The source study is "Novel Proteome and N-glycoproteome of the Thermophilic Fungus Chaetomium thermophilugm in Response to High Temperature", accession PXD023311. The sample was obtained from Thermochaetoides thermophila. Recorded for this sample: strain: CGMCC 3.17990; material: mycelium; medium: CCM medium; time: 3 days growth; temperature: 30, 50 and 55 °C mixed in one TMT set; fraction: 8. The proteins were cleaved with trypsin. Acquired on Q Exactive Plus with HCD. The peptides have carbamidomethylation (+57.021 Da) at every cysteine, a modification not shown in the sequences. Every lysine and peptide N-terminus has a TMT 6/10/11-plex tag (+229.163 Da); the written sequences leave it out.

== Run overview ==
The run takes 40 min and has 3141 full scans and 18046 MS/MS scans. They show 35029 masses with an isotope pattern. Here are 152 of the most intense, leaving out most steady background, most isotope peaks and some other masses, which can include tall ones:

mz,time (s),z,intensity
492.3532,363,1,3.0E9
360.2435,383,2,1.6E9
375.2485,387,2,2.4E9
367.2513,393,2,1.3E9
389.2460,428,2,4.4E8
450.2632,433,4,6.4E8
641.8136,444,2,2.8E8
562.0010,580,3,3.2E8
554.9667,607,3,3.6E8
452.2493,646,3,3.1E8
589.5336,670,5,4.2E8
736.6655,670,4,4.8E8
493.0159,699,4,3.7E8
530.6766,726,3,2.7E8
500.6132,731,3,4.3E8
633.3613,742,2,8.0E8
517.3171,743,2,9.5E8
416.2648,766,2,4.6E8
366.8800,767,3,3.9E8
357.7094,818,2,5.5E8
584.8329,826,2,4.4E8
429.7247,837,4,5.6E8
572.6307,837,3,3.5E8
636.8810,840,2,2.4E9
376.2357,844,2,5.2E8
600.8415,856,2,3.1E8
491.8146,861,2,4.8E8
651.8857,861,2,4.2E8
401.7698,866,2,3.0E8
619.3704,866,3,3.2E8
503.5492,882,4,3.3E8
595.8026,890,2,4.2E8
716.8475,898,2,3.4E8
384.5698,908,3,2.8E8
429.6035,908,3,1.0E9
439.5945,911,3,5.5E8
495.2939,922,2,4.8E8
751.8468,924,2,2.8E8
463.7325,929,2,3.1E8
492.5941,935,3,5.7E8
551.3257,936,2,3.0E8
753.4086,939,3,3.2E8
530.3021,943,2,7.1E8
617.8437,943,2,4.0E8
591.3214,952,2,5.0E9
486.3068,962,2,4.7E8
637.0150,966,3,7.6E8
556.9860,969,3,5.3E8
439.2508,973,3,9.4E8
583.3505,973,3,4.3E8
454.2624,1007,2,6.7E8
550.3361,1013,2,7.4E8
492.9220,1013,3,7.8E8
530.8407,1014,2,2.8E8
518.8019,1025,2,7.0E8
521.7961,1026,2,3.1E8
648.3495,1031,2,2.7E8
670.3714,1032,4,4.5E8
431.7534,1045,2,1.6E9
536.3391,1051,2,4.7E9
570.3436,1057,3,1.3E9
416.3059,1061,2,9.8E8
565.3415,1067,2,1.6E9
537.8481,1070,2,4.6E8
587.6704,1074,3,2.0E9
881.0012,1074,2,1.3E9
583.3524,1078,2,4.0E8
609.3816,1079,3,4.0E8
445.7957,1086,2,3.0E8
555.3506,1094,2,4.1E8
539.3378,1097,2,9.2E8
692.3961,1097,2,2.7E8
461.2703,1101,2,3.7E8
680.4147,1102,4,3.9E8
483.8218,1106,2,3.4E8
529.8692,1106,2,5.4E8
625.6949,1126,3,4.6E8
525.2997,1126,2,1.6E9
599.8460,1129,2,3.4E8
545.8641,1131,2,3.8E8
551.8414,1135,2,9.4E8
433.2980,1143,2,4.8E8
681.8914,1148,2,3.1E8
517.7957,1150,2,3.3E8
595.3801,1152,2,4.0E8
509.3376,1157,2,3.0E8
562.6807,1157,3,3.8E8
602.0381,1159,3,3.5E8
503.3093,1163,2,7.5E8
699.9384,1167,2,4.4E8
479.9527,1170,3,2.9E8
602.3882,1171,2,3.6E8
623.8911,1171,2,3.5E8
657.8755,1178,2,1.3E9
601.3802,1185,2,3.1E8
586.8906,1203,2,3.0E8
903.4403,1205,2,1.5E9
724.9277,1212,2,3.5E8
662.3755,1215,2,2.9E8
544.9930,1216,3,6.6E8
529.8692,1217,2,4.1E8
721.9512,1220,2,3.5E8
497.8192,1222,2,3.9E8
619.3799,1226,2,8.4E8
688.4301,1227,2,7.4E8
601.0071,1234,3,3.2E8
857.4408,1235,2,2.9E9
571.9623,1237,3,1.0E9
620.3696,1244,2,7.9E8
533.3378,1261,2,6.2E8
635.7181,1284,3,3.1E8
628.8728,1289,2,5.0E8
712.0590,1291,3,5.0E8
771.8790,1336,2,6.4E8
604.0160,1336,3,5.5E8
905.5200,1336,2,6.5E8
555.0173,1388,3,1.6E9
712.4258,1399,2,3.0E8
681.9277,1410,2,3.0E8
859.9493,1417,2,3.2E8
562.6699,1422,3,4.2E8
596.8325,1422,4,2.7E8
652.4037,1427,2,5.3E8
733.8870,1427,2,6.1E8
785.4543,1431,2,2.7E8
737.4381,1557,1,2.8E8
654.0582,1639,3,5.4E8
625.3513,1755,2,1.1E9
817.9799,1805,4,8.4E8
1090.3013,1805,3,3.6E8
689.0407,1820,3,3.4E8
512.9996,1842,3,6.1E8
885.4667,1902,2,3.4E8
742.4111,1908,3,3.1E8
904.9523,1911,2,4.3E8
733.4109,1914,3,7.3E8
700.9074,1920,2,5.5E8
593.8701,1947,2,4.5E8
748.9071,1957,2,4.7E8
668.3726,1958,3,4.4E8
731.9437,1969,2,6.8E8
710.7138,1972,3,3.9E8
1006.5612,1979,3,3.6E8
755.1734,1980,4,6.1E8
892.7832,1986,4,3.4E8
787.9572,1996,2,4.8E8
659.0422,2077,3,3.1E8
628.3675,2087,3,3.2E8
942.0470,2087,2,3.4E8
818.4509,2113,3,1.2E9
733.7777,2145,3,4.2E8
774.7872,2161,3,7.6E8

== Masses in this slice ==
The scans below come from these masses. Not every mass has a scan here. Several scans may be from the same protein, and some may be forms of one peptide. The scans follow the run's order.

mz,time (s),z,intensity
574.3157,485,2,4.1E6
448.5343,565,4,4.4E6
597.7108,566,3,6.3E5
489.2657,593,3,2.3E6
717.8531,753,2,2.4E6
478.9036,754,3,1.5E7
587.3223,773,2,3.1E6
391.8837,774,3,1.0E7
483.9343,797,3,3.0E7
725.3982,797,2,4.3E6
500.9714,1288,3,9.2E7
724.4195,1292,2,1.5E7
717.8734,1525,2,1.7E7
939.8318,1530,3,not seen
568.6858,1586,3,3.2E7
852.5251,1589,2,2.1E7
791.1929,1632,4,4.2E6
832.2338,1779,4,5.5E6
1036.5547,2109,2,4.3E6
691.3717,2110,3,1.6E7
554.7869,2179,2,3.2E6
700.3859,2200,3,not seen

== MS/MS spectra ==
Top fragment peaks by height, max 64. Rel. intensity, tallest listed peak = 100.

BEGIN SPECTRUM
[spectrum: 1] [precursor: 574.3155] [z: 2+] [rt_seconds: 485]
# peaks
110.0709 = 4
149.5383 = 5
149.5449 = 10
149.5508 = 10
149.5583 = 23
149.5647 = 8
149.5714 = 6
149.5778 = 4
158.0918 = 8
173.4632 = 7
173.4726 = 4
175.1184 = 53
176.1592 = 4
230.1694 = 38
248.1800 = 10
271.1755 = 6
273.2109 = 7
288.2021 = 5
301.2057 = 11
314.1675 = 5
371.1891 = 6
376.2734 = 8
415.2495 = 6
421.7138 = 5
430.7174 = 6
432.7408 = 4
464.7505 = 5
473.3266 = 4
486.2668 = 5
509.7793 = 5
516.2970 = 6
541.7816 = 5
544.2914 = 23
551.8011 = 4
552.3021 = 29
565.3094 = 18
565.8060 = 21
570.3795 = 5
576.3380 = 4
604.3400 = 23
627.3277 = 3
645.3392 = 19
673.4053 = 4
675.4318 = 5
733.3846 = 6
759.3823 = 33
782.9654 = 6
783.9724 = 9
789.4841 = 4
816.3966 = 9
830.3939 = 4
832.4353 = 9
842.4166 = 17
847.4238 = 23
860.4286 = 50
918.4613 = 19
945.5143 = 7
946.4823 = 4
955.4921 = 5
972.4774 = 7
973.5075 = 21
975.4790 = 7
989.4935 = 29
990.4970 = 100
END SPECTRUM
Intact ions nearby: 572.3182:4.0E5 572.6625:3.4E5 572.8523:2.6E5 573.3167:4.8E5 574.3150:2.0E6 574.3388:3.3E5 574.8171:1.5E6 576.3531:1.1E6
Fragment annotation: 175.12 -> y1 | 860.43 -> b6 | 230.17 -> whole tag | 759.38 -> b5 | 847.42 -> y7 | 604.34 -> y5 | 544.29 -> b3 | 973.51 -> b7 | 565.81 -> p-17^2 | 645.34 -> b4 | 565.31 -> p-18^2 | 842.42 -> b6-18 | 301.21 -> b1 | 832.44 -> a6 | 158.09 -> y1-17 | 273.21 -> a1 | 945.51 -> a7 | 516.30 -> a3 | 271.18 -> y2-17 | 415.25 -> b2 | 733.38 -> y6 | 288.20 -> y2 | 486.27 -> y4-17 | 830.39 -> y7-17 | 627.33 -> b4-18
Candidate: ANETNTIR
How sure: 99%
Alternatives: none
From: RNA polymerase II holoenzyme cyclin-like subunit (CTHT_0054800, G0SBU3, Chaetomium thermophilum)

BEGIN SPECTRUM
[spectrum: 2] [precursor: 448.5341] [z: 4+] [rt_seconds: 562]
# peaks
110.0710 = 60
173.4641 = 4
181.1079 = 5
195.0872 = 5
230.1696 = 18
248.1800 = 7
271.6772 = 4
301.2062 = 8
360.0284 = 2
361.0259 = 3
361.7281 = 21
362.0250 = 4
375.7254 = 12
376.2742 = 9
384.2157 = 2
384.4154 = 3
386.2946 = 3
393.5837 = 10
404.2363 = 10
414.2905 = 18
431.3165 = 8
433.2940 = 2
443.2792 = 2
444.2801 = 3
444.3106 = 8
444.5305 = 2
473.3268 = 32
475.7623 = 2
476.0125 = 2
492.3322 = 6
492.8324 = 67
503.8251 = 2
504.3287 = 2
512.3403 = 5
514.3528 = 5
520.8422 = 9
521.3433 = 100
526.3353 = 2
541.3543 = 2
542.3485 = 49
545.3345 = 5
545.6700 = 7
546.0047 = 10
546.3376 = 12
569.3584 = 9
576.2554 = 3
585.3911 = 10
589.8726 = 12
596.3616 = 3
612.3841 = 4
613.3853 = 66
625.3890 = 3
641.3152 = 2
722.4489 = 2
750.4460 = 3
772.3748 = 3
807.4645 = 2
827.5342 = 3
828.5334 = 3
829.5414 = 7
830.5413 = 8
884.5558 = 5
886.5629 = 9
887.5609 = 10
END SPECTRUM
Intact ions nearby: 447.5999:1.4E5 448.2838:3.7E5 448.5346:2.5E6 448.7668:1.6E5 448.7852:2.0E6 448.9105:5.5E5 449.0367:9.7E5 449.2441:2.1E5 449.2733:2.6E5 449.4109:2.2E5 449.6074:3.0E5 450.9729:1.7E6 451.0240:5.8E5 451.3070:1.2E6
Fragment annotation: 521.34 -> y6^2 | 492.83 -> y5^2 | 613.39 -> b4 | 110.07 -> imm. H | 542.35 -> b3 | 473.33 -> y2 | 414.29 -> b2 | 230.17 -> whole tag | 589.87 -> y7^2 | 375.73 -> b5^2 | 393.58 -> y7^3 | 585.39 -> a4 | 404.24 -> b6^2 | 376.27 -> y1 | 569.36 -> internal-GPGK | 301.21 -> b1 | 444.31 -> y4^2 | 195.09 -> internal-HG | 514.35 -> a3 | 512.34 -> internal-PGK | 750.45 -> b5 | 444.28 -> p-17^4 | 625.39 -> y8^2 | 386.29 -> a2 | 596.36 -> b4-17 | 807.46 -> b6 | 722.45 -> a5 | 444.53 -> p-17^4+i
Candidate: AIQAHGPGKPK
How sure: 99%
Alternatives: none
From: Peroxisomal membrane protein PEX16 (CTHT_0011200, G0S0T8, Chaetomium thermophilum)

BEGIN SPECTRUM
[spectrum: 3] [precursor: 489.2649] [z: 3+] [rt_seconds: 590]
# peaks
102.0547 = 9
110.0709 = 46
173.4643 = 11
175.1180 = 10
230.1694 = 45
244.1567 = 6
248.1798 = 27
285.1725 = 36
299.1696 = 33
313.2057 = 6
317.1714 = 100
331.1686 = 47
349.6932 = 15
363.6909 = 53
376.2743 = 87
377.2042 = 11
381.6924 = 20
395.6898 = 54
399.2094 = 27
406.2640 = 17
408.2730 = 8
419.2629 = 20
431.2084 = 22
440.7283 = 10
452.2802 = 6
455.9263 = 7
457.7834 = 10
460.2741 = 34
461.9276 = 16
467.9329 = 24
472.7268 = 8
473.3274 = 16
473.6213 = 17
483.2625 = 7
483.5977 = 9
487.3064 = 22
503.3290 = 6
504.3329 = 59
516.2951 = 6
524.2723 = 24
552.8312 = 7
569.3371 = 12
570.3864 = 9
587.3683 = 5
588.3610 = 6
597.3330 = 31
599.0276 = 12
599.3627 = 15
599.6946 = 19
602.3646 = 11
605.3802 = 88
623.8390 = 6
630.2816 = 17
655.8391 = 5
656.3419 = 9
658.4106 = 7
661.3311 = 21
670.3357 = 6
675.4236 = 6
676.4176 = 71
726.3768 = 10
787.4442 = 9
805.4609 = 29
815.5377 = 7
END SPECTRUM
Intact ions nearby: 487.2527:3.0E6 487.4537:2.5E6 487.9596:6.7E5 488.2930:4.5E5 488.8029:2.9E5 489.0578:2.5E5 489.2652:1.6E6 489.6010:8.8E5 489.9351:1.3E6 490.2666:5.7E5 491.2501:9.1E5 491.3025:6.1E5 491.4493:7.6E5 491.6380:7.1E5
Fragment annotation: 605.38 -> y3 | 376.27 -> y1 | 676.42 -> y4 | 504.33 -> y2 | 395.69 -> b4^2 | 331.17 -> b3^2 | 110.07 -> imm. H | 230.17 -> whole tag | 460.27 -> b2-64 | 597.33 -> b3-64 | 805.46 -> y5 | 524.27 -> b2 | 467.93 -> p-64^3 | 487.31 -> y2-17 | 431.21 -> b5^2 | 661.33 -> b3 | 377.20 -> b1 | 726.38 -> b4-64 | 483.60 -> p-18^3+i | 787.44 -> y5-18 | 102.05 -> imm. E | 472.73 -> b6-18^2 | 658.41 -> y4-18 | 483.26 -> p-18^3 | 244.16 -> y2-17^2 | 587.37 -> y3-18
Candidate: M[+15.9949]FHEATQK
How sure: 99%
Alternatives: none
From: C-1-tetrahydrofolate synthase, cytoplasmic (CTHT_0045900, G0S9H4, Chaetomium thermophilum)

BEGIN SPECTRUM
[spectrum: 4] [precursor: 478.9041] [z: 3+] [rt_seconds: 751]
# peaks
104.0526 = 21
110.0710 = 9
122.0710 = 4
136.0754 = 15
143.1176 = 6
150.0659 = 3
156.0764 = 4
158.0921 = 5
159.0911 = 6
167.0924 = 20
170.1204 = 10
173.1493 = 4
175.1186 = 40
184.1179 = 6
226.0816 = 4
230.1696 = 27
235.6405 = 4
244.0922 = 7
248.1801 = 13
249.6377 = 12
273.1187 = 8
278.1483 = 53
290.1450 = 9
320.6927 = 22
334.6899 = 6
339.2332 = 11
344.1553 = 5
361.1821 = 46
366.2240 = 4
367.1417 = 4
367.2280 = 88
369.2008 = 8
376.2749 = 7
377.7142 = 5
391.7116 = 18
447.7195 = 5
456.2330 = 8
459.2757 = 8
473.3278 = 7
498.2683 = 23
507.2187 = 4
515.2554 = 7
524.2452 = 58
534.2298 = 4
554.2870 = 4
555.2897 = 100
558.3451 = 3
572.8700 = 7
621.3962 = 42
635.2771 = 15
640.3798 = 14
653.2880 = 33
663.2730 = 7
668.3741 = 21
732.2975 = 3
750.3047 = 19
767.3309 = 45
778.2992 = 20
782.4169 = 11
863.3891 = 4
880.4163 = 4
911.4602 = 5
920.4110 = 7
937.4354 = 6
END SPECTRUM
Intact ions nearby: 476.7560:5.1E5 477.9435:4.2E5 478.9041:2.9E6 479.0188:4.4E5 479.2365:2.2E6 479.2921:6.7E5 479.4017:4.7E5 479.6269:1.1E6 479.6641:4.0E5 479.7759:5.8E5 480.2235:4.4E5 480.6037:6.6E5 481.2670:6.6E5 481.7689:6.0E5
Fragment annotation: 555.29 -> b3 | 367.23 -> b1 | 524.25 -> y4 | 278.15 -> b3^2 | 361.18 -> y3 | 767.33 -> y6 | 175.12 -> y1 | 653.29 -> y5 | 230.17 -> whole tag | 498.27 -> b2 | 668.37 -> b4 | 104.05 -> imm. M | 750.30 -> y6-17 | 391.71 -> b5^2 | 635.28 -> y5-18 | 136.08 -> imm. Y | 640.38 -> a4 | 249.64 -> b2^2 | 339.23 -> a1 | 782.42 -> b5 | 290.15 -> y2 | 110.07 -> imm. H | 273.12 -> y2-17 | 456.23 -> b6^2 | 244.09 -> internal-NE | 920.41 -> y8-17 | 937.44 -> y8 | 334.69 -> b4^2 | 184.12 -> b1^2 | 344.16 -> y3-17 | 447.72 -> b6-17^2 | 158.09 -> y1-17 | 911.46 -> b6 | 880.42 -> y7 | 863.39 -> y7-17 | 226.08 -> internal-NE-18 | 507.22 -> y4-17
Candidate: HMGLNEYADR
How sure: 99%
Alternatives: none
From: Isocitrate dehydrogenase [NAD] subunit 2, mitochondrial (CTHT_0033640, G0S5U4, Chaetomium thermophilum)

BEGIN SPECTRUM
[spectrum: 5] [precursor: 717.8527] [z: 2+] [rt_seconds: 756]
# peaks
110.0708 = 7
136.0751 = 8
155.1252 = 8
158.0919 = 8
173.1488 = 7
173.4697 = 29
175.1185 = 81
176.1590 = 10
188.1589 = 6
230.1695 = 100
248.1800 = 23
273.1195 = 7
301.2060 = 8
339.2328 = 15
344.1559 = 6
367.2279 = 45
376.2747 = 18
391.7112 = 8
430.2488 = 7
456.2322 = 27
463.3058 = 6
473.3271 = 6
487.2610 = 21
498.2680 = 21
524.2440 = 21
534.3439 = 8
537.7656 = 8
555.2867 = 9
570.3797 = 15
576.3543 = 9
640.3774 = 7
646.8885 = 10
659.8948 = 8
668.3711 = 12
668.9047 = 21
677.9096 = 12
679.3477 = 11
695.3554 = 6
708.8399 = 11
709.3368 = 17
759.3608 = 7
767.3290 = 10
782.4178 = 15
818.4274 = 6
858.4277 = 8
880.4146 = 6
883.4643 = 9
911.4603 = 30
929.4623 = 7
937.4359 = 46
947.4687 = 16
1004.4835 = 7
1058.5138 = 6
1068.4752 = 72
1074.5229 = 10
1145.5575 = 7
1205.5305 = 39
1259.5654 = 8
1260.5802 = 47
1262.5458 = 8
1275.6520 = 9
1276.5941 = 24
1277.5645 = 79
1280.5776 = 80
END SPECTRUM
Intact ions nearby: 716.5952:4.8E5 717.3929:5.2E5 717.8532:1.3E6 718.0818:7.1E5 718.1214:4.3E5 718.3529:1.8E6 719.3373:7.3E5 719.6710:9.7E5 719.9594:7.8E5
The same neutral mass as scan 4, in a different charge state and at about the same time. The peaks in common include that scan's b5^2, b6, b6^2, y1, y4, y6, y7 and y8.
Fragment annotation: 230.17 -> whole tag | 175.12 -> y1 | 1068.48 -> y9 | 1260.58 -> b9 | 937.44 -> y8 | 367.23 -> b1 | 911.46 -> b6 | 456.23 -> b6^2 | 524.24 -> y4 | 498.27 -> b2 | 709.34 -> p-17^2 | 339.23 -> a1 | 782.42 -> b5 | 668.37 -> b4 | 708.84 -> p-18^2 | 767.33 -> y6 | 1074.52 -> b7 | 555.29 -> b3 | 883.46 -> a6 | 136.08 -> imm. Y | 391.71 -> b5^2 | 158.09 -> y1-17 | 537.77 -> b7^2 | 1145.56 -> b8 | 640.38 -> a4 | 110.07 -> imm. H | 273.12 -> y2-17 | 344.16 -> y3-17 | 880.41 -> y7
Candidate: HMGLNEYADR
How sure: 99%
Alternatives: none
From: Isocitrate dehydrogenase [NAD] subunit 2, mitochondrial (CTHT_0033640, G0S5U4, Chaetomium thermophilum)

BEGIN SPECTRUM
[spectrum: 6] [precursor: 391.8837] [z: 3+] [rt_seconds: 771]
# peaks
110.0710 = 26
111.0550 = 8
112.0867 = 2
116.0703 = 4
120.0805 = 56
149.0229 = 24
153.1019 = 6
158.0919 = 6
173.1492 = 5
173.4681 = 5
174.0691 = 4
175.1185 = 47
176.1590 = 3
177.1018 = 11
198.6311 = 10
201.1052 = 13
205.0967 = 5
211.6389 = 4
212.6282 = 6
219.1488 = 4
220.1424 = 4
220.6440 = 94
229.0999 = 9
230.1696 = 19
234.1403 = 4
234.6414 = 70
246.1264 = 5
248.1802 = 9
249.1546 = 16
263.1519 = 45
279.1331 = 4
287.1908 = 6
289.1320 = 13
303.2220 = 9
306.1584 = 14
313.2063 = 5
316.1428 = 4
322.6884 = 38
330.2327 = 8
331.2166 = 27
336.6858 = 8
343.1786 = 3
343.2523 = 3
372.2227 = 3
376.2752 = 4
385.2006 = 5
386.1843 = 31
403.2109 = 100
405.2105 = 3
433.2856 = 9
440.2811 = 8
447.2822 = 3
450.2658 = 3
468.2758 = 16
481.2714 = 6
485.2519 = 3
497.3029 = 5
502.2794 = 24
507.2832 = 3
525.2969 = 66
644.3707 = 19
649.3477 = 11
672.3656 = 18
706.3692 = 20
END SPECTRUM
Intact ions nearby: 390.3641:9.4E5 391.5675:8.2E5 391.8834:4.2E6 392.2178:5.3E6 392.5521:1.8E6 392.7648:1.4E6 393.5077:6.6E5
Fragment annotation: 403.21 -> y3 | 234.64 -> b2^2 | 525.30 -> b3 | 120.08 -> imm. F | 175.12 -> y1 | 263.15 -> b3^2 | 386.18 -> y3-17 | 331.22 -> b1 | 110.07 -> imm. H | 502.28 -> y4 | 706.37 -> y6 | 230.17 -> whole tag | 644.37 -> a4 | 672.37 -> b4 | 468.28 -> b2 | 306.16 -> y2 | 289.13 -> y2-17 | 201.11 -> internal-PM-28 | 649.35 -> y5 | 177.10 -> internal-GF-28 | 303.22 -> a1 | 229.10 -> internal-PM | 336.69 -> b4^2 | 440.28 -> a2 | 158.09 -> y1-17 | 205.10 -> internal-GF | 385.20 -> y3-18 | 497.30 -> a3 | 485.25 -> y4-17 | 507.28 -> b3-18 | 450.27 -> b2-18 | 112.09 -> imm. R-17
Candidate: THGFVPMR
How sure: 99%
Alternatives: none
From: ER membrane protein complex subunit 7 beta-sandwich domain-containing protein (CTHT_0008590, G0S035, Chaetomium thermophilum)

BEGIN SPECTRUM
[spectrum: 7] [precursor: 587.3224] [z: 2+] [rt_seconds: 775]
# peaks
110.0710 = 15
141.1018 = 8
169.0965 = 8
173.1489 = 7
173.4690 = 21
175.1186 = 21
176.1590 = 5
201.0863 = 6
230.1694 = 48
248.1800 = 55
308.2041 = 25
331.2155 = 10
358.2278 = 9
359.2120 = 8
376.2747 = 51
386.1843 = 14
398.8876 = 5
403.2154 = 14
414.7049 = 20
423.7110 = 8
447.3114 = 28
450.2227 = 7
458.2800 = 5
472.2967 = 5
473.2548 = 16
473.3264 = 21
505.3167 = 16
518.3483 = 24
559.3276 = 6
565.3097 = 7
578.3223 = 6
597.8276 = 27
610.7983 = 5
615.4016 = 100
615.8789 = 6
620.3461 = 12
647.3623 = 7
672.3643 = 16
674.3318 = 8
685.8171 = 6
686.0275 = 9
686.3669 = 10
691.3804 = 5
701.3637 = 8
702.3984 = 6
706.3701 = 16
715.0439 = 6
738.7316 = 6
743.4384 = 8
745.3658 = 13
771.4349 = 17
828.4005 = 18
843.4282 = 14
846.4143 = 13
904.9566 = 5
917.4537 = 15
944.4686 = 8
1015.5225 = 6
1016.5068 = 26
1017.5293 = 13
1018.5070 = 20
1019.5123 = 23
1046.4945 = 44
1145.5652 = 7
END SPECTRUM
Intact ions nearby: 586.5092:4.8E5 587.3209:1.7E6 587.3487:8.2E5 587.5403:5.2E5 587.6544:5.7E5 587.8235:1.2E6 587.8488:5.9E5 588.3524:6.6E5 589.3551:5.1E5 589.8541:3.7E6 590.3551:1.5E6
The same neutral mass as scan 6, in a different charge state and at about the same time. Shared peaks include scan 6's b1, b4, y1, y3 and y6.
Fragment annotation: 230.17 -> whole tag | 175.12 -> y1 | 771.43 -> b5 | 706.37 -> y6 | 672.36 -> b4 | 110.07 -> imm. H | 843.43 -> y7 | 403.22 -> y3 | 386.18 -> y3-17 | 331.22 -> b1 | 743.44 -> a5 | 578.32 -> p-18^2
Candidate: THGFVPMR
How sure: 90%
Alternatives: none
From: ER membrane protein complex subunit 7 beta-sandwich domain-containing protein (CTHT_0008590, G0S035, Chaetomium thermophilum)

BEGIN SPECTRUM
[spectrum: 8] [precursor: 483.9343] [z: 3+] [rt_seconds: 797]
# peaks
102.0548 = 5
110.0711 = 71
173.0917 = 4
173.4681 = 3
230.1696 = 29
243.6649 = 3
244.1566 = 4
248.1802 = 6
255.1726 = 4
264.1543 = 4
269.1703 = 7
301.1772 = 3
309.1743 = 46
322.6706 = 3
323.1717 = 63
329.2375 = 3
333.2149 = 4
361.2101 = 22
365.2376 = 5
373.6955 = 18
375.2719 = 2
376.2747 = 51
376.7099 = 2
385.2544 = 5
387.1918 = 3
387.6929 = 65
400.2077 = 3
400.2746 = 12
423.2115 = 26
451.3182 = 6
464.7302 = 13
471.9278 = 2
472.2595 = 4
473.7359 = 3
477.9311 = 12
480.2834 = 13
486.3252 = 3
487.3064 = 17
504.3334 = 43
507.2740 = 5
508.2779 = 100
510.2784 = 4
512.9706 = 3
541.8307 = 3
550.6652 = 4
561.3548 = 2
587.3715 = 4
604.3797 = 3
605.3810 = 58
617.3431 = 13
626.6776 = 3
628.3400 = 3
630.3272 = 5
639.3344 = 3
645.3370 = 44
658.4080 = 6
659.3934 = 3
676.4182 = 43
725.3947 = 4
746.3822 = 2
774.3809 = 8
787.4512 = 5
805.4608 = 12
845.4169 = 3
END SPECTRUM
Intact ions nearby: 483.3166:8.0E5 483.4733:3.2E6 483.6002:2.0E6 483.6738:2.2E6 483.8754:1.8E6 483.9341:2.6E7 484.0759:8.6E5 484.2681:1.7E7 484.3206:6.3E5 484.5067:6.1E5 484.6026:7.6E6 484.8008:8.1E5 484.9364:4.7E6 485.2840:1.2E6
Compared with scan 3, the neutral mass is about 15.99 Da lighter. Recurring here: scan 3's y1, y2, y3, y4 and y5. Moved by the same mass, divided by the ion's charge: scan 3's b1 to 361.21, b2 to 508.28, b3 to 645.34, b3^2 to 323.17, b4^2 to 387.69.
Fragment annotation: 508.28 -> b2 | 110.07 -> imm. H | 387.69 -> b4^2 | 323.17 -> b3^2 | 605.38 -> y3 | 376.27 -> y1 | 645.34 -> b3 | 676.42 -> y4 | 504.33 -> y2 | 230.17 -> whole tag | 423.21 -> b5^2 | 361.21 -> b1 | 487.31 -> y2-17 | 617.34 -> a3 | 464.73 -> b6-18^2 | 480.28 -> a2 | 805.46 -> y5 | 477.93 -> p-18^3 | 774.38 -> b4 | 658.41 -> y4-18 | 102.05 -> imm. E | 787.45 -> y5-18 | 725.39 -> p^2 | 333.21 -> a1 | 173.09 -> internal-AT | 587.37 -> y3-18 | 244.16 -> y2-17^2 | 845.42 -> b5 | 473.74 -> b6^2 | 486.33 -> y2-18 | 659.39 -> y4-17 | 746.38 -> a4
Candidate: MFHEATQK
How sure: 99%
Alternatives: none
From: C-1-tetrahydrofolate synthase, cytoplasmic (CTHT_0045900, G0S9H4, Chaetomium thermophilum)

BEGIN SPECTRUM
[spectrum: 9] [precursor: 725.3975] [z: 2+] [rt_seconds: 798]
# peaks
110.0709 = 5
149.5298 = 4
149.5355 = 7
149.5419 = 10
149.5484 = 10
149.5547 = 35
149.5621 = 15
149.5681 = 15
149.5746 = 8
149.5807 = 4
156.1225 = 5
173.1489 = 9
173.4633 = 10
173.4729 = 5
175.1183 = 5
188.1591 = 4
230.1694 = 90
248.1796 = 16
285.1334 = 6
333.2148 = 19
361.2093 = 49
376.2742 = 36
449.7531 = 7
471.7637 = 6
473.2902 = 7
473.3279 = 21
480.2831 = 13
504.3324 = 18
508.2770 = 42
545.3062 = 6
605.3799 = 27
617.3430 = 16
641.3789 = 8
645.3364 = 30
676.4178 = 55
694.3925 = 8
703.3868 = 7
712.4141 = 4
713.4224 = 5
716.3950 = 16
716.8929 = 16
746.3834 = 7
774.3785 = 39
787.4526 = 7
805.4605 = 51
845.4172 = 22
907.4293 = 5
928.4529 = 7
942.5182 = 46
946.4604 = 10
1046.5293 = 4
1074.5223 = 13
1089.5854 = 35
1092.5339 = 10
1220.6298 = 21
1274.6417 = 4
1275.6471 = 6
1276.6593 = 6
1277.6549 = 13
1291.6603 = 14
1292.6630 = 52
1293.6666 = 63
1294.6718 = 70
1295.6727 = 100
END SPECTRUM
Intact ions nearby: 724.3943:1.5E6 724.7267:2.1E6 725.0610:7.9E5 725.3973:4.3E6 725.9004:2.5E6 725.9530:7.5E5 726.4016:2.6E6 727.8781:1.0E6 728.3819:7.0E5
The same neutral mass as scan 8, in a different charge state and at about the same time. Shared peaks include that scan's b3, b4, b5, y1, y2, y3, y4 and y5.
Fragment annotation: 230.17 -> whole tag | 676.42 -> y4 | 805.46 -> y5 | 361.21 -> b1 | 942.52 -> y6 | 508.28 -> b2 | 774.38 -> b4 | 376.27 -> y1 | 1089.59 -> y7 | 645.34 -> b3 | 605.38 -> y3 | 845.42 -> b5 | 333.21 -> a1 | 504.33 -> y2 | 716.89 -> p-18^2+i | 716.40 -> p-18^2 | 617.34 -> a3 | 1074.52 -> b7 | 480.28 -> a2 | 946.46 -> b6 | 787.45 -> y5-18 | 928.45 -> b6-18 | 746.38 -> a4 | 471.76 -> y6^2 | 285.13 -> internal-FH | 110.07 -> imm. H | 1046.53 -> a7
Candidate: MFHEATQK
How sure: 99%
Alternatives: none
From: C-1-tetrahydrofolate synthase, cytoplasmic (CTHT_0045900, G0S9H4, Chaetomium thermophilum)

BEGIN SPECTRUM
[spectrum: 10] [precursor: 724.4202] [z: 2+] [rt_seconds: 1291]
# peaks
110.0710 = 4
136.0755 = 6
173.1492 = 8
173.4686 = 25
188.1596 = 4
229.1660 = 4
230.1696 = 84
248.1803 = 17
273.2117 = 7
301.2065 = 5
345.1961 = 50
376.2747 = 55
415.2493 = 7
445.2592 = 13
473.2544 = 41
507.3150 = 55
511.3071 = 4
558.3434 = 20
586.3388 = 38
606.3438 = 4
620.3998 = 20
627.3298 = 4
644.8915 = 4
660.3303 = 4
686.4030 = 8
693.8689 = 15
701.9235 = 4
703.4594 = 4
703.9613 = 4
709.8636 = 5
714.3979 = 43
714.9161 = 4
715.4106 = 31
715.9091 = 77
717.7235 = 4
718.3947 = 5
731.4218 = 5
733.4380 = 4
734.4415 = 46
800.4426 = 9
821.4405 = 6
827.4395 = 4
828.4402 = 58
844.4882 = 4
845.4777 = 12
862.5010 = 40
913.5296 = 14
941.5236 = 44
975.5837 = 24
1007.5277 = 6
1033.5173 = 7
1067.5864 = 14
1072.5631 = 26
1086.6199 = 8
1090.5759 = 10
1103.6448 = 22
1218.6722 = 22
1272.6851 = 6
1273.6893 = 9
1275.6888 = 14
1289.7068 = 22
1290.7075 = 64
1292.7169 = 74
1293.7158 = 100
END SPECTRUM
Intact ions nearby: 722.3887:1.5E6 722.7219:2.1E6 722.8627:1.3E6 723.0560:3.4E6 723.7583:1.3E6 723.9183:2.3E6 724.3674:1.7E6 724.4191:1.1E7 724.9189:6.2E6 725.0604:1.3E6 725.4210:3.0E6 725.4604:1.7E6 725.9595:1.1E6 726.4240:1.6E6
Fragment annotation: 230.17 -> whole tag | 715.91 -> p-17^2 | 828.44 -> b5 | 376.27 -> y1 | 507.32 -> y2 | 345.20 -> b1 | 734.44 -> y4 | 941.52 -> b6 | 714.40 -> b4 | 473.25 -> b2 | 862.50 -> y5 | 586.34 -> b3 | 715.41 -> p-18^2 | 1072.56 -> b7 | 975.58 -> y6 | 1103.64 -> y7 | 620.40 -> y3 | 558.34 -> a3 | 913.53 -> a6 | 445.26 -> a2 | 845.48 -> y5-17 | 800.44 -> a5 | 1086.62 -> y7-17 | 686.40 -> a4
Candidate: DQLQNIMK
How sure: 99%
Alternatives: none
From: Signal recognition particle 54 kDa protein (CTHT_0050420, G0SD15, Chaetomium thermophilum)

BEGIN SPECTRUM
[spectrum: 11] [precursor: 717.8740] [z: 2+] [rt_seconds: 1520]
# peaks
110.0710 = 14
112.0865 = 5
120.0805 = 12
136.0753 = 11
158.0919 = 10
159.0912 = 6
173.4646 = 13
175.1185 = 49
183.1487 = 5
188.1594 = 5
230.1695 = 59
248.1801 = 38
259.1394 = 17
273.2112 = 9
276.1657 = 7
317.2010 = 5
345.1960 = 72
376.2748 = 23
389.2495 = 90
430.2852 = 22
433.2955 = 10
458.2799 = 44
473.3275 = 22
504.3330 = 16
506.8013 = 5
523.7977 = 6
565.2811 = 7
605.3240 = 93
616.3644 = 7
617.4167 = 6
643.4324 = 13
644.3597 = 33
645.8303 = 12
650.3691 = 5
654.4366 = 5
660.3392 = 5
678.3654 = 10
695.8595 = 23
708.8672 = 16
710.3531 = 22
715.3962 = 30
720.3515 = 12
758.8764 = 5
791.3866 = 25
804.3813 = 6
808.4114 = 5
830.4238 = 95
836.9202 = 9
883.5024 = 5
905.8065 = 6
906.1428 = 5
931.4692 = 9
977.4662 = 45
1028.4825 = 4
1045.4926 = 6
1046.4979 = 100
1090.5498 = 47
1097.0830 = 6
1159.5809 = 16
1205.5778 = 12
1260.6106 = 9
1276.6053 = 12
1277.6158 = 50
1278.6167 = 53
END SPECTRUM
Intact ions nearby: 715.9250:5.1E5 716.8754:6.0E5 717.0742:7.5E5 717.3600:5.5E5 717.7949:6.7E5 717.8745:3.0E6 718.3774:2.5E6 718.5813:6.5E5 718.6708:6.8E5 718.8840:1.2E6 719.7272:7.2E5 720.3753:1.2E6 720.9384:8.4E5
Fragment annotation: 1046.50 -> b7 | 830.42 -> b5 | 605.32 -> y5 | 389.25 -> y3 | 345.20 -> b1 | 230.17 -> whole tag | 175.12 -> y1 | 1090.55 -> y9 | 977.47 -> y8 | 458.28 -> b2 | 644.36 -> b3 | 715.40 -> b4 | 791.39 -> y7 | 430.29 -> a2 | 259.14 -> y2-17 | 708.87 -> p-18^2 | 1159.58 -> b8 | 720.35 -> y6 | 158.09 -> y1-17 | 931.47 -> b6 | 276.17 -> y2 | 616.36 -> a3 | 159.09 -> imm. W | 317.20 -> a1 | 112.09 -> imm. R-17 | 1028.48 -> b7-18
Candidate: DIWADTDLTR
How sure: 99%
Alternatives: none
From: Protein kinase domain-containing protein (CTHT_0036940, G0S7N3, Chaetomium thermophilum)

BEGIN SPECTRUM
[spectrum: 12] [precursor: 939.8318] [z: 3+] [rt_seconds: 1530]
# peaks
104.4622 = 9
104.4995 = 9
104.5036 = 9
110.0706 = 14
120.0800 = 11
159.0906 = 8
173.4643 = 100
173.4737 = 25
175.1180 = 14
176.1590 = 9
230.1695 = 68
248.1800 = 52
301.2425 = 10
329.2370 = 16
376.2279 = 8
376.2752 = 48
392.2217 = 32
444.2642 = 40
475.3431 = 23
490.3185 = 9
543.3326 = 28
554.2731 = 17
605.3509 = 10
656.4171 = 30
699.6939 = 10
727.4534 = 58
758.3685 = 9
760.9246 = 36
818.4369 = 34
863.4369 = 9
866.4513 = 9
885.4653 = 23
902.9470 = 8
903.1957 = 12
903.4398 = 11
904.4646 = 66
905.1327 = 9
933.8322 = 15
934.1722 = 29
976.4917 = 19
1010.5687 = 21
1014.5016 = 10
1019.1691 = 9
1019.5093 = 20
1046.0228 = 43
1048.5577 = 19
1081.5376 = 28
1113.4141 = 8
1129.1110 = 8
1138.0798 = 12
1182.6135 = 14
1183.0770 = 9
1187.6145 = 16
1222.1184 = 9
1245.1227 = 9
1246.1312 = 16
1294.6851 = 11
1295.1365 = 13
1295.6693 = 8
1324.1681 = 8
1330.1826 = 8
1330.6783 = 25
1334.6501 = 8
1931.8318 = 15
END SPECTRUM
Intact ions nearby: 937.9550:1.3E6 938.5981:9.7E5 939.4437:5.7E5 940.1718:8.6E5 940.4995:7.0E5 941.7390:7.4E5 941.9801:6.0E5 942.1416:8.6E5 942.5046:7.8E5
Fragment annotation: 230.17 -> whole tag | 904.46 -> y12^2 | 727.45 -> b5 | 376.28 -> y1 | 1046.02 -> y15^2 | 444.26 -> b2 | 760.92 -> y9^2 | 818.44 -> y10^2 | 656.42 -> b4 | 934.17 -> p-18^3+i | 1081.54 -> y16^2 | 543.33 -> b3 | 885.47 -> b13^2 | 475.34 -> y2 | 1010.57 -> b8 | 1048.56 -> y7 | 1187.61 -> y18^2 | 329.24 -> b1 | 933.83 -> p-18^3 | 1182.61 -> b10 | 1138.08 -> y17^2 | 301.24 -> a1 | 1245.12 -> y19^2 | 159.09 -> imm. W
Candidate: VDVLAPADGDDKDSNGWEVK
How sure: 99%
Alternatives: none
From: ER membrane protein complex subunit 7 beta-sandwich domain-containing protein (CTHT_0008590, G0S035, Chaetomium thermophilum)

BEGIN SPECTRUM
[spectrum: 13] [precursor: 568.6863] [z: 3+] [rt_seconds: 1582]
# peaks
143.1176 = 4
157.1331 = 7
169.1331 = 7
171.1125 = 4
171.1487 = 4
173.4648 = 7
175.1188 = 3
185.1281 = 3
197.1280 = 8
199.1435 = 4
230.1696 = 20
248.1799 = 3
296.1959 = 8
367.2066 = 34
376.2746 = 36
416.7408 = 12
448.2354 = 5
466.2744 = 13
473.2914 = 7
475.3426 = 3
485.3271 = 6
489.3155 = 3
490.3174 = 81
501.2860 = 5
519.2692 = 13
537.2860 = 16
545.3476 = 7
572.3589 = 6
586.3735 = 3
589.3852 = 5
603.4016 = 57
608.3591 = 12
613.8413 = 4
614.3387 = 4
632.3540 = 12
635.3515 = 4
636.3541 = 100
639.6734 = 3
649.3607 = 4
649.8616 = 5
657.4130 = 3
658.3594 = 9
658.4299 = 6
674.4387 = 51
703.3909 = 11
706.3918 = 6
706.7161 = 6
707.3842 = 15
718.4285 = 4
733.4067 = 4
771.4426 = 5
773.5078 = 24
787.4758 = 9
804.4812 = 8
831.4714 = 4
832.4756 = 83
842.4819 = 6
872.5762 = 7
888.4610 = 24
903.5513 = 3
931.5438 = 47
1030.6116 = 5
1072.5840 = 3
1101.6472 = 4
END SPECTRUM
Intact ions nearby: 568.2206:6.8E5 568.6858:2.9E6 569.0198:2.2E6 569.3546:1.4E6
Fragment annotation: 636.35 -> b4 | 832.48 -> b6 | 490.32 -> y2 | 603.40 -> y3 | 674.44 -> y4 | 931.54 -> b7 | 376.27 -> y1 | 773.51 -> y5 | 230.17 -> whole tag | 537.29 -> b3 | 608.36 -> a4 | 197.13 -> internal-VP | 296.20 -> internal-VPV | 804.48 -> a6 | 157.13 -> internal-AI-28 | 872.58 -> y6 | 473.29 -> y2-17 | 169.13 -> internal-VP-28 | 1030.61 -> b8 | 1101.65 -> b9 | 199.14 -> internal-VV | 733.41 -> b5 | 171.15 -> internal-VV-28 | 171.11 -> internal-VA | 143.12 -> internal-VA-28 | 185.13 -> internal-AI | 586.37 -> y3-17 | 657.41 -> y4-17 | 903.55 -> a7
Candidate: SYGVPVVVAINK
How sure: 99%
Alternatives: none
From: C-1-tetrahydrofolate synthase, cytoplasmic (CTHT_0045900, G0S9H4, Chaetomium thermophilum)

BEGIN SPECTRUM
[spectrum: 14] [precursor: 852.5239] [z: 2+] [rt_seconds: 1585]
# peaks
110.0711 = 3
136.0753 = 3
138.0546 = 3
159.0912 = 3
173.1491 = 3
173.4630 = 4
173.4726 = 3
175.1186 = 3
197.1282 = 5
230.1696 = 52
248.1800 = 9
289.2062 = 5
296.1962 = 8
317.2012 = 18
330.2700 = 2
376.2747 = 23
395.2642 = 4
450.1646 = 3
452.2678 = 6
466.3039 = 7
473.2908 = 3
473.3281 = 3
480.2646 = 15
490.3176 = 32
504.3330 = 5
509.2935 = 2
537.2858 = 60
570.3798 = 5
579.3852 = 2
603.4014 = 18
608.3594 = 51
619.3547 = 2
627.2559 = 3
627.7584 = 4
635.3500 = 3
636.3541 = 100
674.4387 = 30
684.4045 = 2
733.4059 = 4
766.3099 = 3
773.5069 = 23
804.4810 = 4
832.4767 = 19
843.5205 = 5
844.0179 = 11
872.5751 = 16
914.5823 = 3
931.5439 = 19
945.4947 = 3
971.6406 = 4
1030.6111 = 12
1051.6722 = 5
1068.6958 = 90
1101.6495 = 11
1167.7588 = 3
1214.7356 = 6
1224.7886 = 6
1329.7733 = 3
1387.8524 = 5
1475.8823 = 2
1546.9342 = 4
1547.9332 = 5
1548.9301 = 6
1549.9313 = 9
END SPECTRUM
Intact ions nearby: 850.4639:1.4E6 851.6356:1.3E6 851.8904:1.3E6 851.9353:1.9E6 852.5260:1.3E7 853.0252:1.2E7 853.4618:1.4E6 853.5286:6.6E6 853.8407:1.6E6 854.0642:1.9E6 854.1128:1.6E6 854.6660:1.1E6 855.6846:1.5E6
The same neutral mass as scan 13, in a different charge state and at about the same time. Shared peaks include that scan's b8, b9, y1, y2, y3, y4, y5 and y6.
Fragment annotation: 636.35 -> b4 | 1068.70 -> y8 | 537.29 -> b3 | 230.17 -> whole tag | 608.36 -> a4 | 490.32 -> y2 | 674.44 -> y4 | 773.51 -> y5 | 376.27 -> y1 | 931.54 -> b7 | 832.48 -> b6 | 603.40 -> y3 | 317.20 -> b1 | 872.58 -> y6 | 480.26 -> b2 | 1030.61 -> b8 | 1101.65 -> b9 | 844.02 -> p-17^2 | 296.20 -> internal-VPV | 466.30 -> internal-PVVVA | 1214.74 -> b10 | 1224.79 -> y10 | 452.27 -> a2 | 843.52 -> p-18^2 | 197.13 -> internal-VP | 1387.85 -> y11 | 289.21 -> a1 | 1051.67 -> y8-17 | 395.26 -> internal-VPVV | 971.64 -> y7 | 733.41 -> b5 | 804.48 -> a6 | 136.08 -> imm. Y | 1167.76 -> y9 | 473.29 -> y2-17 | 509.29 -> a3 | 579.39 -> internal-PVVVAI
Candidate: SYGVPVVVAINK
How sure: 99%
Alternatives: none
From: C-1-tetrahydrofolate synthase, cytoplasmic (CTHT_0045900, G0S9H4, Chaetomium thermophilum)

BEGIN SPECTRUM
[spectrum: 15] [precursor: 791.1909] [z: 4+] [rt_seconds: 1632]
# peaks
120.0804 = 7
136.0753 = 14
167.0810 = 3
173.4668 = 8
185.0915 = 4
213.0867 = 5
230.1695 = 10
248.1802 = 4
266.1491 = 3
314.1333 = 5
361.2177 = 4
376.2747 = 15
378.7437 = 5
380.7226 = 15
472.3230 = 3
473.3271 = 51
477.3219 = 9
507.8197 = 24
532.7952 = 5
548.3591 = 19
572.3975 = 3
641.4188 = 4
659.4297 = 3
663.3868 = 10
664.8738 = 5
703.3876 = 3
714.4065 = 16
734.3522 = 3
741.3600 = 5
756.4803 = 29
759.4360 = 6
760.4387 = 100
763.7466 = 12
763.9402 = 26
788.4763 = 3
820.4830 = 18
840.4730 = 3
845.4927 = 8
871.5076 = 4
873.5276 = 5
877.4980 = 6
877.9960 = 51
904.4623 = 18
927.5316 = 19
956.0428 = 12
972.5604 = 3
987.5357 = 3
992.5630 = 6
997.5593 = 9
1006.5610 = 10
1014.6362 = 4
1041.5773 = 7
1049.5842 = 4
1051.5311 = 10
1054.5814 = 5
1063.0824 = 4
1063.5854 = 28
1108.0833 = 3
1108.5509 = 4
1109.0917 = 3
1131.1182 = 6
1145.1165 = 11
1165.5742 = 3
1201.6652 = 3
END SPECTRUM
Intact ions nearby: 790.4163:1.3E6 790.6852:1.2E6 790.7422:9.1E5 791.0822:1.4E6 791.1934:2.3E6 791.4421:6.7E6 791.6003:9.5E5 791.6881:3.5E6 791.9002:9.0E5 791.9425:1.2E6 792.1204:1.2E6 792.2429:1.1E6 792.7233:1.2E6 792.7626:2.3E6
Fragment annotation: 760.44 -> y5 | 878.00 -> b12^2 | 1063.59 -> b16^2 | 763.94 -> b10^2 | 507.82 -> b5^2 | 927.53 -> b13^2 | 548.36 -> y3 | 820.48 -> b11^2 | 714.41 -> b9^2 | 376.27 -> y1 | 380.72 -> y5^2 | 136.08 -> imm. Y | 956.04 -> b14^2 | 1145.12 -> b17^2 | 663.39 -> y4 | 1006.56 -> b15^2 | 230.17 -> whole tag | 477.32 -> y2 | 997.56 -> b15-18^2 | 1054.58 -> b16-18^2 | 213.09 -> internal-PD | 664.87 -> b8^2 | 873.53 -> y6 | 1014.64 -> b5 | 185.09 -> internal-PD-28 | 1201.67 -> b18^2
Candidate: GEQLKPGCVVIDVGTNYIPDATK
How sure: 99%
Alternatives: none
From: C-1-tetrahydrofolate synthase, cytoplasmic (CTHT_0045900, G0S9H4, Chaetomium thermophilum)

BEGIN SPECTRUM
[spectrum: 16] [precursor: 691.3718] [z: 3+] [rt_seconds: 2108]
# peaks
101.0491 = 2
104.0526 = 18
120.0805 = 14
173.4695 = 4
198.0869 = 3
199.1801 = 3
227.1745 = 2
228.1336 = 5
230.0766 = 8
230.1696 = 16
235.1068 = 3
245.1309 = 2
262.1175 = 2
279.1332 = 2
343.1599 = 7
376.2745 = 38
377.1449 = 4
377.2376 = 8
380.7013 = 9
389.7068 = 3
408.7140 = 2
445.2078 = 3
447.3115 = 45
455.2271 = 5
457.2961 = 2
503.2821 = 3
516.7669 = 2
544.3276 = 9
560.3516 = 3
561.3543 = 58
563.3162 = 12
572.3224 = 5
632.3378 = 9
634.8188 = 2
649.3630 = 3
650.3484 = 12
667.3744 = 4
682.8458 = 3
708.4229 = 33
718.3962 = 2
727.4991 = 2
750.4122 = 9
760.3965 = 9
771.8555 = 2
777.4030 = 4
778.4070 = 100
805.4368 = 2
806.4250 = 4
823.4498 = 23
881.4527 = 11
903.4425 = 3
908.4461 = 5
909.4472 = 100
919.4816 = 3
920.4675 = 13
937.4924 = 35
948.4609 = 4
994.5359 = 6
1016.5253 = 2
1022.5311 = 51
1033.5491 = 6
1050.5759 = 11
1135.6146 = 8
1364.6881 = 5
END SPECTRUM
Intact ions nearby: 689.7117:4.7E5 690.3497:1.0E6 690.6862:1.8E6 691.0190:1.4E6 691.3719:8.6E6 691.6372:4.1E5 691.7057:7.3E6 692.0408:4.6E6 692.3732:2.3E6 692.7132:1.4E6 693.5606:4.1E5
Fragment annotation: 909.45 -> b5 | 778.41 -> b4 | 561.35 -> y3 | 1022.53 -> b6 | 447.31 -> y2 | 376.27 -> y1 | 937.49 -> y6 | 708.42 -> y4 | 823.45 -> y5 | 104.05 -> imm. M | 230.17 -> whole tag | 120.08 -> imm. F | 920.47 -> y6-17 | 650.35 -> b3 | 563.32 -> b2 | 1050.58 -> y7 | 881.45 -> a5 | 544.33 -> y3-17 | 750.41 -> a4 | 760.40 -> b4-18 | 632.34 -> b3-18 | 1135.61 -> b7 | 377.24 -> b1 | 230.08 -> internal-ND | 343.16 -> internal-LND | 1033.55 -> y7-17 | 994.54 -> a6 | 228.13 -> internal-LN | 1364.69 -> b9 | 806.43 -> y5-17 | 377.14 -> internal-NDF | 199.18 -> internal-LL-28 | 919.48 -> y6-18 | 245.13 -> internal-ML | 227.17 -> internal-LL | 262.12 -> internal-FN | 805.44 -> y5-18
Candidate: FWSQMLLNDFNAK
How sure: 99%
Alternatives: none
From: HTH La-type RNA-binding domain-containing protein (CTHT_0009940, G0S0G5, Chaetomium thermophilum)

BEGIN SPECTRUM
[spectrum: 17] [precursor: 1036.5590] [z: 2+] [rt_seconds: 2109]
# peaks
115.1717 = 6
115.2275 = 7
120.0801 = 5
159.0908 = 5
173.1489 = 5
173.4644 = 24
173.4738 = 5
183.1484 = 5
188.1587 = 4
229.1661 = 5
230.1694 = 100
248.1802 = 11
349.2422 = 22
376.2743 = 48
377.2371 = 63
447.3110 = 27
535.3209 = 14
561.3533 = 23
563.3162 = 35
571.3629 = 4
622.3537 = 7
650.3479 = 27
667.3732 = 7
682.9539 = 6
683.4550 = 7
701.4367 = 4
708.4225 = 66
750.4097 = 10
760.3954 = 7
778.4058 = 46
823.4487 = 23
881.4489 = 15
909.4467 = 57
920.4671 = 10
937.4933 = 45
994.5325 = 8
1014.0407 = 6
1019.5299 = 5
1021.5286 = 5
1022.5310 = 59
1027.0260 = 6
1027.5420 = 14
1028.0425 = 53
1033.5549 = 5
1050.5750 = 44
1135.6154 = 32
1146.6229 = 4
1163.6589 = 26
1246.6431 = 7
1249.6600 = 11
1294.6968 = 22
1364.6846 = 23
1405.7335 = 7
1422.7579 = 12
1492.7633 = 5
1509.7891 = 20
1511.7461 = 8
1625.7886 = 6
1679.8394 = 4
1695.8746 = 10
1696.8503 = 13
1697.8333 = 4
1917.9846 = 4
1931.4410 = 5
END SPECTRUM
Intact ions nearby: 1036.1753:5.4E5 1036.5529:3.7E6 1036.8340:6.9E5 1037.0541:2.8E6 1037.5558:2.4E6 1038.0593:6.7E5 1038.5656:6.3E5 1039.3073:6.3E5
The same neutral mass as scan 16, in a different charge state and at about the same time. Recurring here: that scan's b9, y1, y2, y3, y4, y5, y6 and y7.
Fragment annotation: 230.17 -> whole tag | 708.42 -> y4 | 377.24 -> b1 | 1022.53 -> b6 | 909.45 -> b5 | 1028.04 -> p-17^2 | 376.27 -> y1 | 778.41 -> b4 | 937.49 -> y6 | 1050.58 -> y7 | 563.32 -> b2 | 1135.62 -> b7 | 650.35 -> b3 | 447.31 -> y2 | 1163.66 -> y8 | 823.45 -> y5 | 1364.68 -> b9 | 561.35 -> y3 | 349.24 -> a1 | 1294.70 -> y9 | 1509.79 -> y11 | 881.45 -> a5 | 535.32 -> a2 | 1027.54 -> p-18^2 | 1422.76 -> y10 | 1249.66 -> b8 | 1695.87 -> y12 | 750.41 -> a4 | 920.47 -> y6-17 | 1511.75 -> b10 | 994.53 -> a6 | 1405.73 -> y10-17 | 622.35 -> a3 | 760.40 -> b4-18 | 1625.79 -> b11 | 1033.55 -> y7-17 | 1492.76 -> y11-17 | 159.09 -> imm. W | 120.08 -> imm. F | 1146.62 -> y8-17
Candidate: FWSQMLLNDFNAK
How sure: 90%
Alternatives: none
From: HTH La-type RNA-binding domain-containing protein (CTHT_0009940, G0S0G5, Chaetomium thermophilum)

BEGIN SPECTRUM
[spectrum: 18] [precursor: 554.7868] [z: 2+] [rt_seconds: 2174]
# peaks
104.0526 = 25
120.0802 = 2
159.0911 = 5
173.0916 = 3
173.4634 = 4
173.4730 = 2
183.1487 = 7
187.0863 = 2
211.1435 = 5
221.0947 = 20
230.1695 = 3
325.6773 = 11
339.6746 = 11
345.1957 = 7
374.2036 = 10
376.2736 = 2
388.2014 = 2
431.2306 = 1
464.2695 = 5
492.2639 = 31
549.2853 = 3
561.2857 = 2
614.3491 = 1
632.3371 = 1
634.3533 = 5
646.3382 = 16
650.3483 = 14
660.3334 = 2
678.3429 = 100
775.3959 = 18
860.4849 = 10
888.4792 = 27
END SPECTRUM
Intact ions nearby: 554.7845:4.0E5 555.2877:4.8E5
Fragment annotation: 678.34 -> b3 | 492.26 -> b2 | 888.48 -> b5 | 104.05 -> imm. M | 221.09 -> y2 | 775.40 -> b4 | 650.35 -> a3 | 860.48 -> a5 | 345.20 -> b1 | 183.15 -> internal-PI-28 | 464.27 -> a2 | 159.09 -> imm. W | 211.14 -> internal-PI | 230.17 -> whole tag | 120.08 -> imm. F | 660.33 -> b3-18 | 431.23 -> y4
Candidate: DFWPIMA
How sure: 75%
Alternatives: none
From: Thiaminase-2/PQQC domain-containing protein (CTHT_0035710, G0S707, Chaetomium thermophilum), if the peptide is right

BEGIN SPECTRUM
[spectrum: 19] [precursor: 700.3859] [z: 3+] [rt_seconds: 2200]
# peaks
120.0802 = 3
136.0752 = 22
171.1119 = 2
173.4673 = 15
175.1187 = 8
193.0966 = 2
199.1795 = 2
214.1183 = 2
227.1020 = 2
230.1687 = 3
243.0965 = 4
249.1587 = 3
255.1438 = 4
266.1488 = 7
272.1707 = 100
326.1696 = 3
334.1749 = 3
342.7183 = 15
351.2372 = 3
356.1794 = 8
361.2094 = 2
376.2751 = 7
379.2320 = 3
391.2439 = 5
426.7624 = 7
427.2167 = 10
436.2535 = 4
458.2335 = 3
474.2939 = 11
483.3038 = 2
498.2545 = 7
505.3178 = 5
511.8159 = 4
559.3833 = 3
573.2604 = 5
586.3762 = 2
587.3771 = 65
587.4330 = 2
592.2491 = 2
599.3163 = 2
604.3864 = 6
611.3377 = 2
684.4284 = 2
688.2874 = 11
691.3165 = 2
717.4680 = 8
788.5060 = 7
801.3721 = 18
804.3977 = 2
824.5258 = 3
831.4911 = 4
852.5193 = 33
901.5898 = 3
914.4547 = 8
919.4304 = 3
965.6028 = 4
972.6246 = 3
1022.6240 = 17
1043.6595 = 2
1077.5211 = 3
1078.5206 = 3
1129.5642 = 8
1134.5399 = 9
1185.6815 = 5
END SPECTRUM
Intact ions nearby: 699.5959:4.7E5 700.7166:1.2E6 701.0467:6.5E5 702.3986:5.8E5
Fragment annotation: 272.17 -> y2 | 587.38 -> b3 | 852.52 -> b6 | 136.08 -> imm. Y | 801.37 -> y7 | 1022.62 -> b8 | 474.29 -> b2 | 688.29 -> y6 | 1134.54 -> y10 | 914.45 -> y8 | 175.12 -> y1 | 266.15 -> internal-PPA | 1185.68 -> b9 | 573.26 -> y5 | 436.25 -> internal-PPAIG | 255.14 -> y2-17 | 965.60 -> b7 | 458.23 -> y4 | 1078.52 -> y9+i | 334.17 -> internal-IGY | 1077.52 -> y9 | 230.17 -> whole tag | 824.53 -> a6 | 559.38 -> a3 | 379.23 -> internal-LPPA | 684.43 -> b4 | 599.32 -> internal-PPAIGY | 361.21 -> b1 | 171.11 -> internal-IG
Candidate: MLLPPAIGYILDDADPR
How sure: 99%
Alternatives: none
From: Protein kinase domain-containing protein (CTHT_0036940, G0S7N3, Chaetomium thermophilum)

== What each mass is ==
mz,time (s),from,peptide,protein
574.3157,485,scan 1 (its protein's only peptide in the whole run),ANETNTIR,RNA polymerase II holoenzyme cyclin-like subunit (G0SBU3) (rests on one peptide)
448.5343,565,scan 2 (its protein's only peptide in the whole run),AIQAHGPGKPK,Peroxisomal membrane protein PEX16 (G0S0T8) (rests on one peptide)
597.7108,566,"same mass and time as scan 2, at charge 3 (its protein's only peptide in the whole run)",AIQAHGPGKPK,Peroxisomal membrane protein PEX16 (G0S0T8) (rests on one peptide)
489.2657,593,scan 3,M[+15.9949]FHEATQK,"C-1-tetrahydrofolate synthase, cytoplasmic (G0S9H4)"
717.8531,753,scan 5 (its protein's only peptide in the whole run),HMGLNEYADR,"Isocitrate dehydrogenase [NAD] subunit 2, mitochondrial (G0S5U4) (rests on one peptide)"
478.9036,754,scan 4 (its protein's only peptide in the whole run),HMGLNEYADR,"Isocitrate dehydrogenase [NAD] subunit 2, mitochondrial (G0S5U4) (rests on one peptide)"
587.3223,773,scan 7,THGFVPMR,ER membrane protein complex subunit 7 beta-sandwich domain-containing protein (G0S035)
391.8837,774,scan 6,THGFVPMR,ER membrane protein complex subunit 7 beta-sandwich domain-containing protein (G0S035)
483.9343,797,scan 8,MFHEATQK,"C-1-tetrahydrofolate synthase, cytoplasmic (G0S9H4)"
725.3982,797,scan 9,MFHEATQK,"C-1-tetrahydrofolate synthase, cytoplasmic (G0S9H4)"
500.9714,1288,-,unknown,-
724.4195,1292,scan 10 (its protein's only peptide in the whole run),DQLQNIMK,Signal recognition particle 54 kDa protein (G0SD15) (rests on one peptide)
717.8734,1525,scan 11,DIWADTDLTR,Protein kinase domain-containing protein (G0S7N3)
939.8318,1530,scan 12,VDVLAPADGDDKDSNGWEVK,ER membrane protein complex subunit 7 beta-sandwich domain-containing protein (G0S035)
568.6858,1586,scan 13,SYGVPVVVAINK,"C-1-tetrahydrofolate synthase, cytoplasmic (G0S9H4)"
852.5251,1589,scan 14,SYGVPVVVAINK,"C-1-tetrahydrofolate synthase, cytoplasmic (G0S9H4)"
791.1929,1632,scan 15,GEQLKPGCVVIDVGTNYIPDATK,"C-1-tetrahydrofolate synthase, cytoplasmic (G0S9H4)"
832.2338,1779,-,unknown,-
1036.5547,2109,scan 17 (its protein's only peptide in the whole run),FWSQMLLNDFNAK,HTH La-type RNA-binding domain-containing protein (G0S0G5) (rests on one peptide)
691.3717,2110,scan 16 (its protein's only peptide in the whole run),FWSQMLLNDFNAK,HTH La-type RNA-binding domain-containing protein (G0S0G5) (rests on one peptide)
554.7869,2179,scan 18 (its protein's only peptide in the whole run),DFWPIMA (uncertain),"Thiaminase-2/PQQC domain-containing protein (G0S707), if the peptide is right (rests on one peptide)"
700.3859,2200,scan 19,MLLPPAIGYILDDADPR,Protein kinase domain-containing protein (G0S7N3)

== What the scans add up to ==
- Scans 3, 8, 9, 13, 14 and 15: 3 peptides of C-1-tetrahydrofolate synthase, cytoplasmic (CTHT_0045900, G0S9H4, Chaetomium thermophilum). These scans cover residues 355-377, 593-600 and 885-896 of its 1074 residues.
- Scans 6, 7 and 12: 2 peptides of ER membrane protein complex subunit 7 beta-sandwich domain-containing protein (CTHT_0008590, G0S035, Chaetomium thermophilum). These scans cover residues 93-120 of its 256 residues.
- Scans 11 and 19: 2 peptides of Protein kinase domain-containing protein (CTHT_0036940, G0S7N3, Chaetomium thermophilum). These scans cover residues 203-212 and 329-345 of its 676 residues.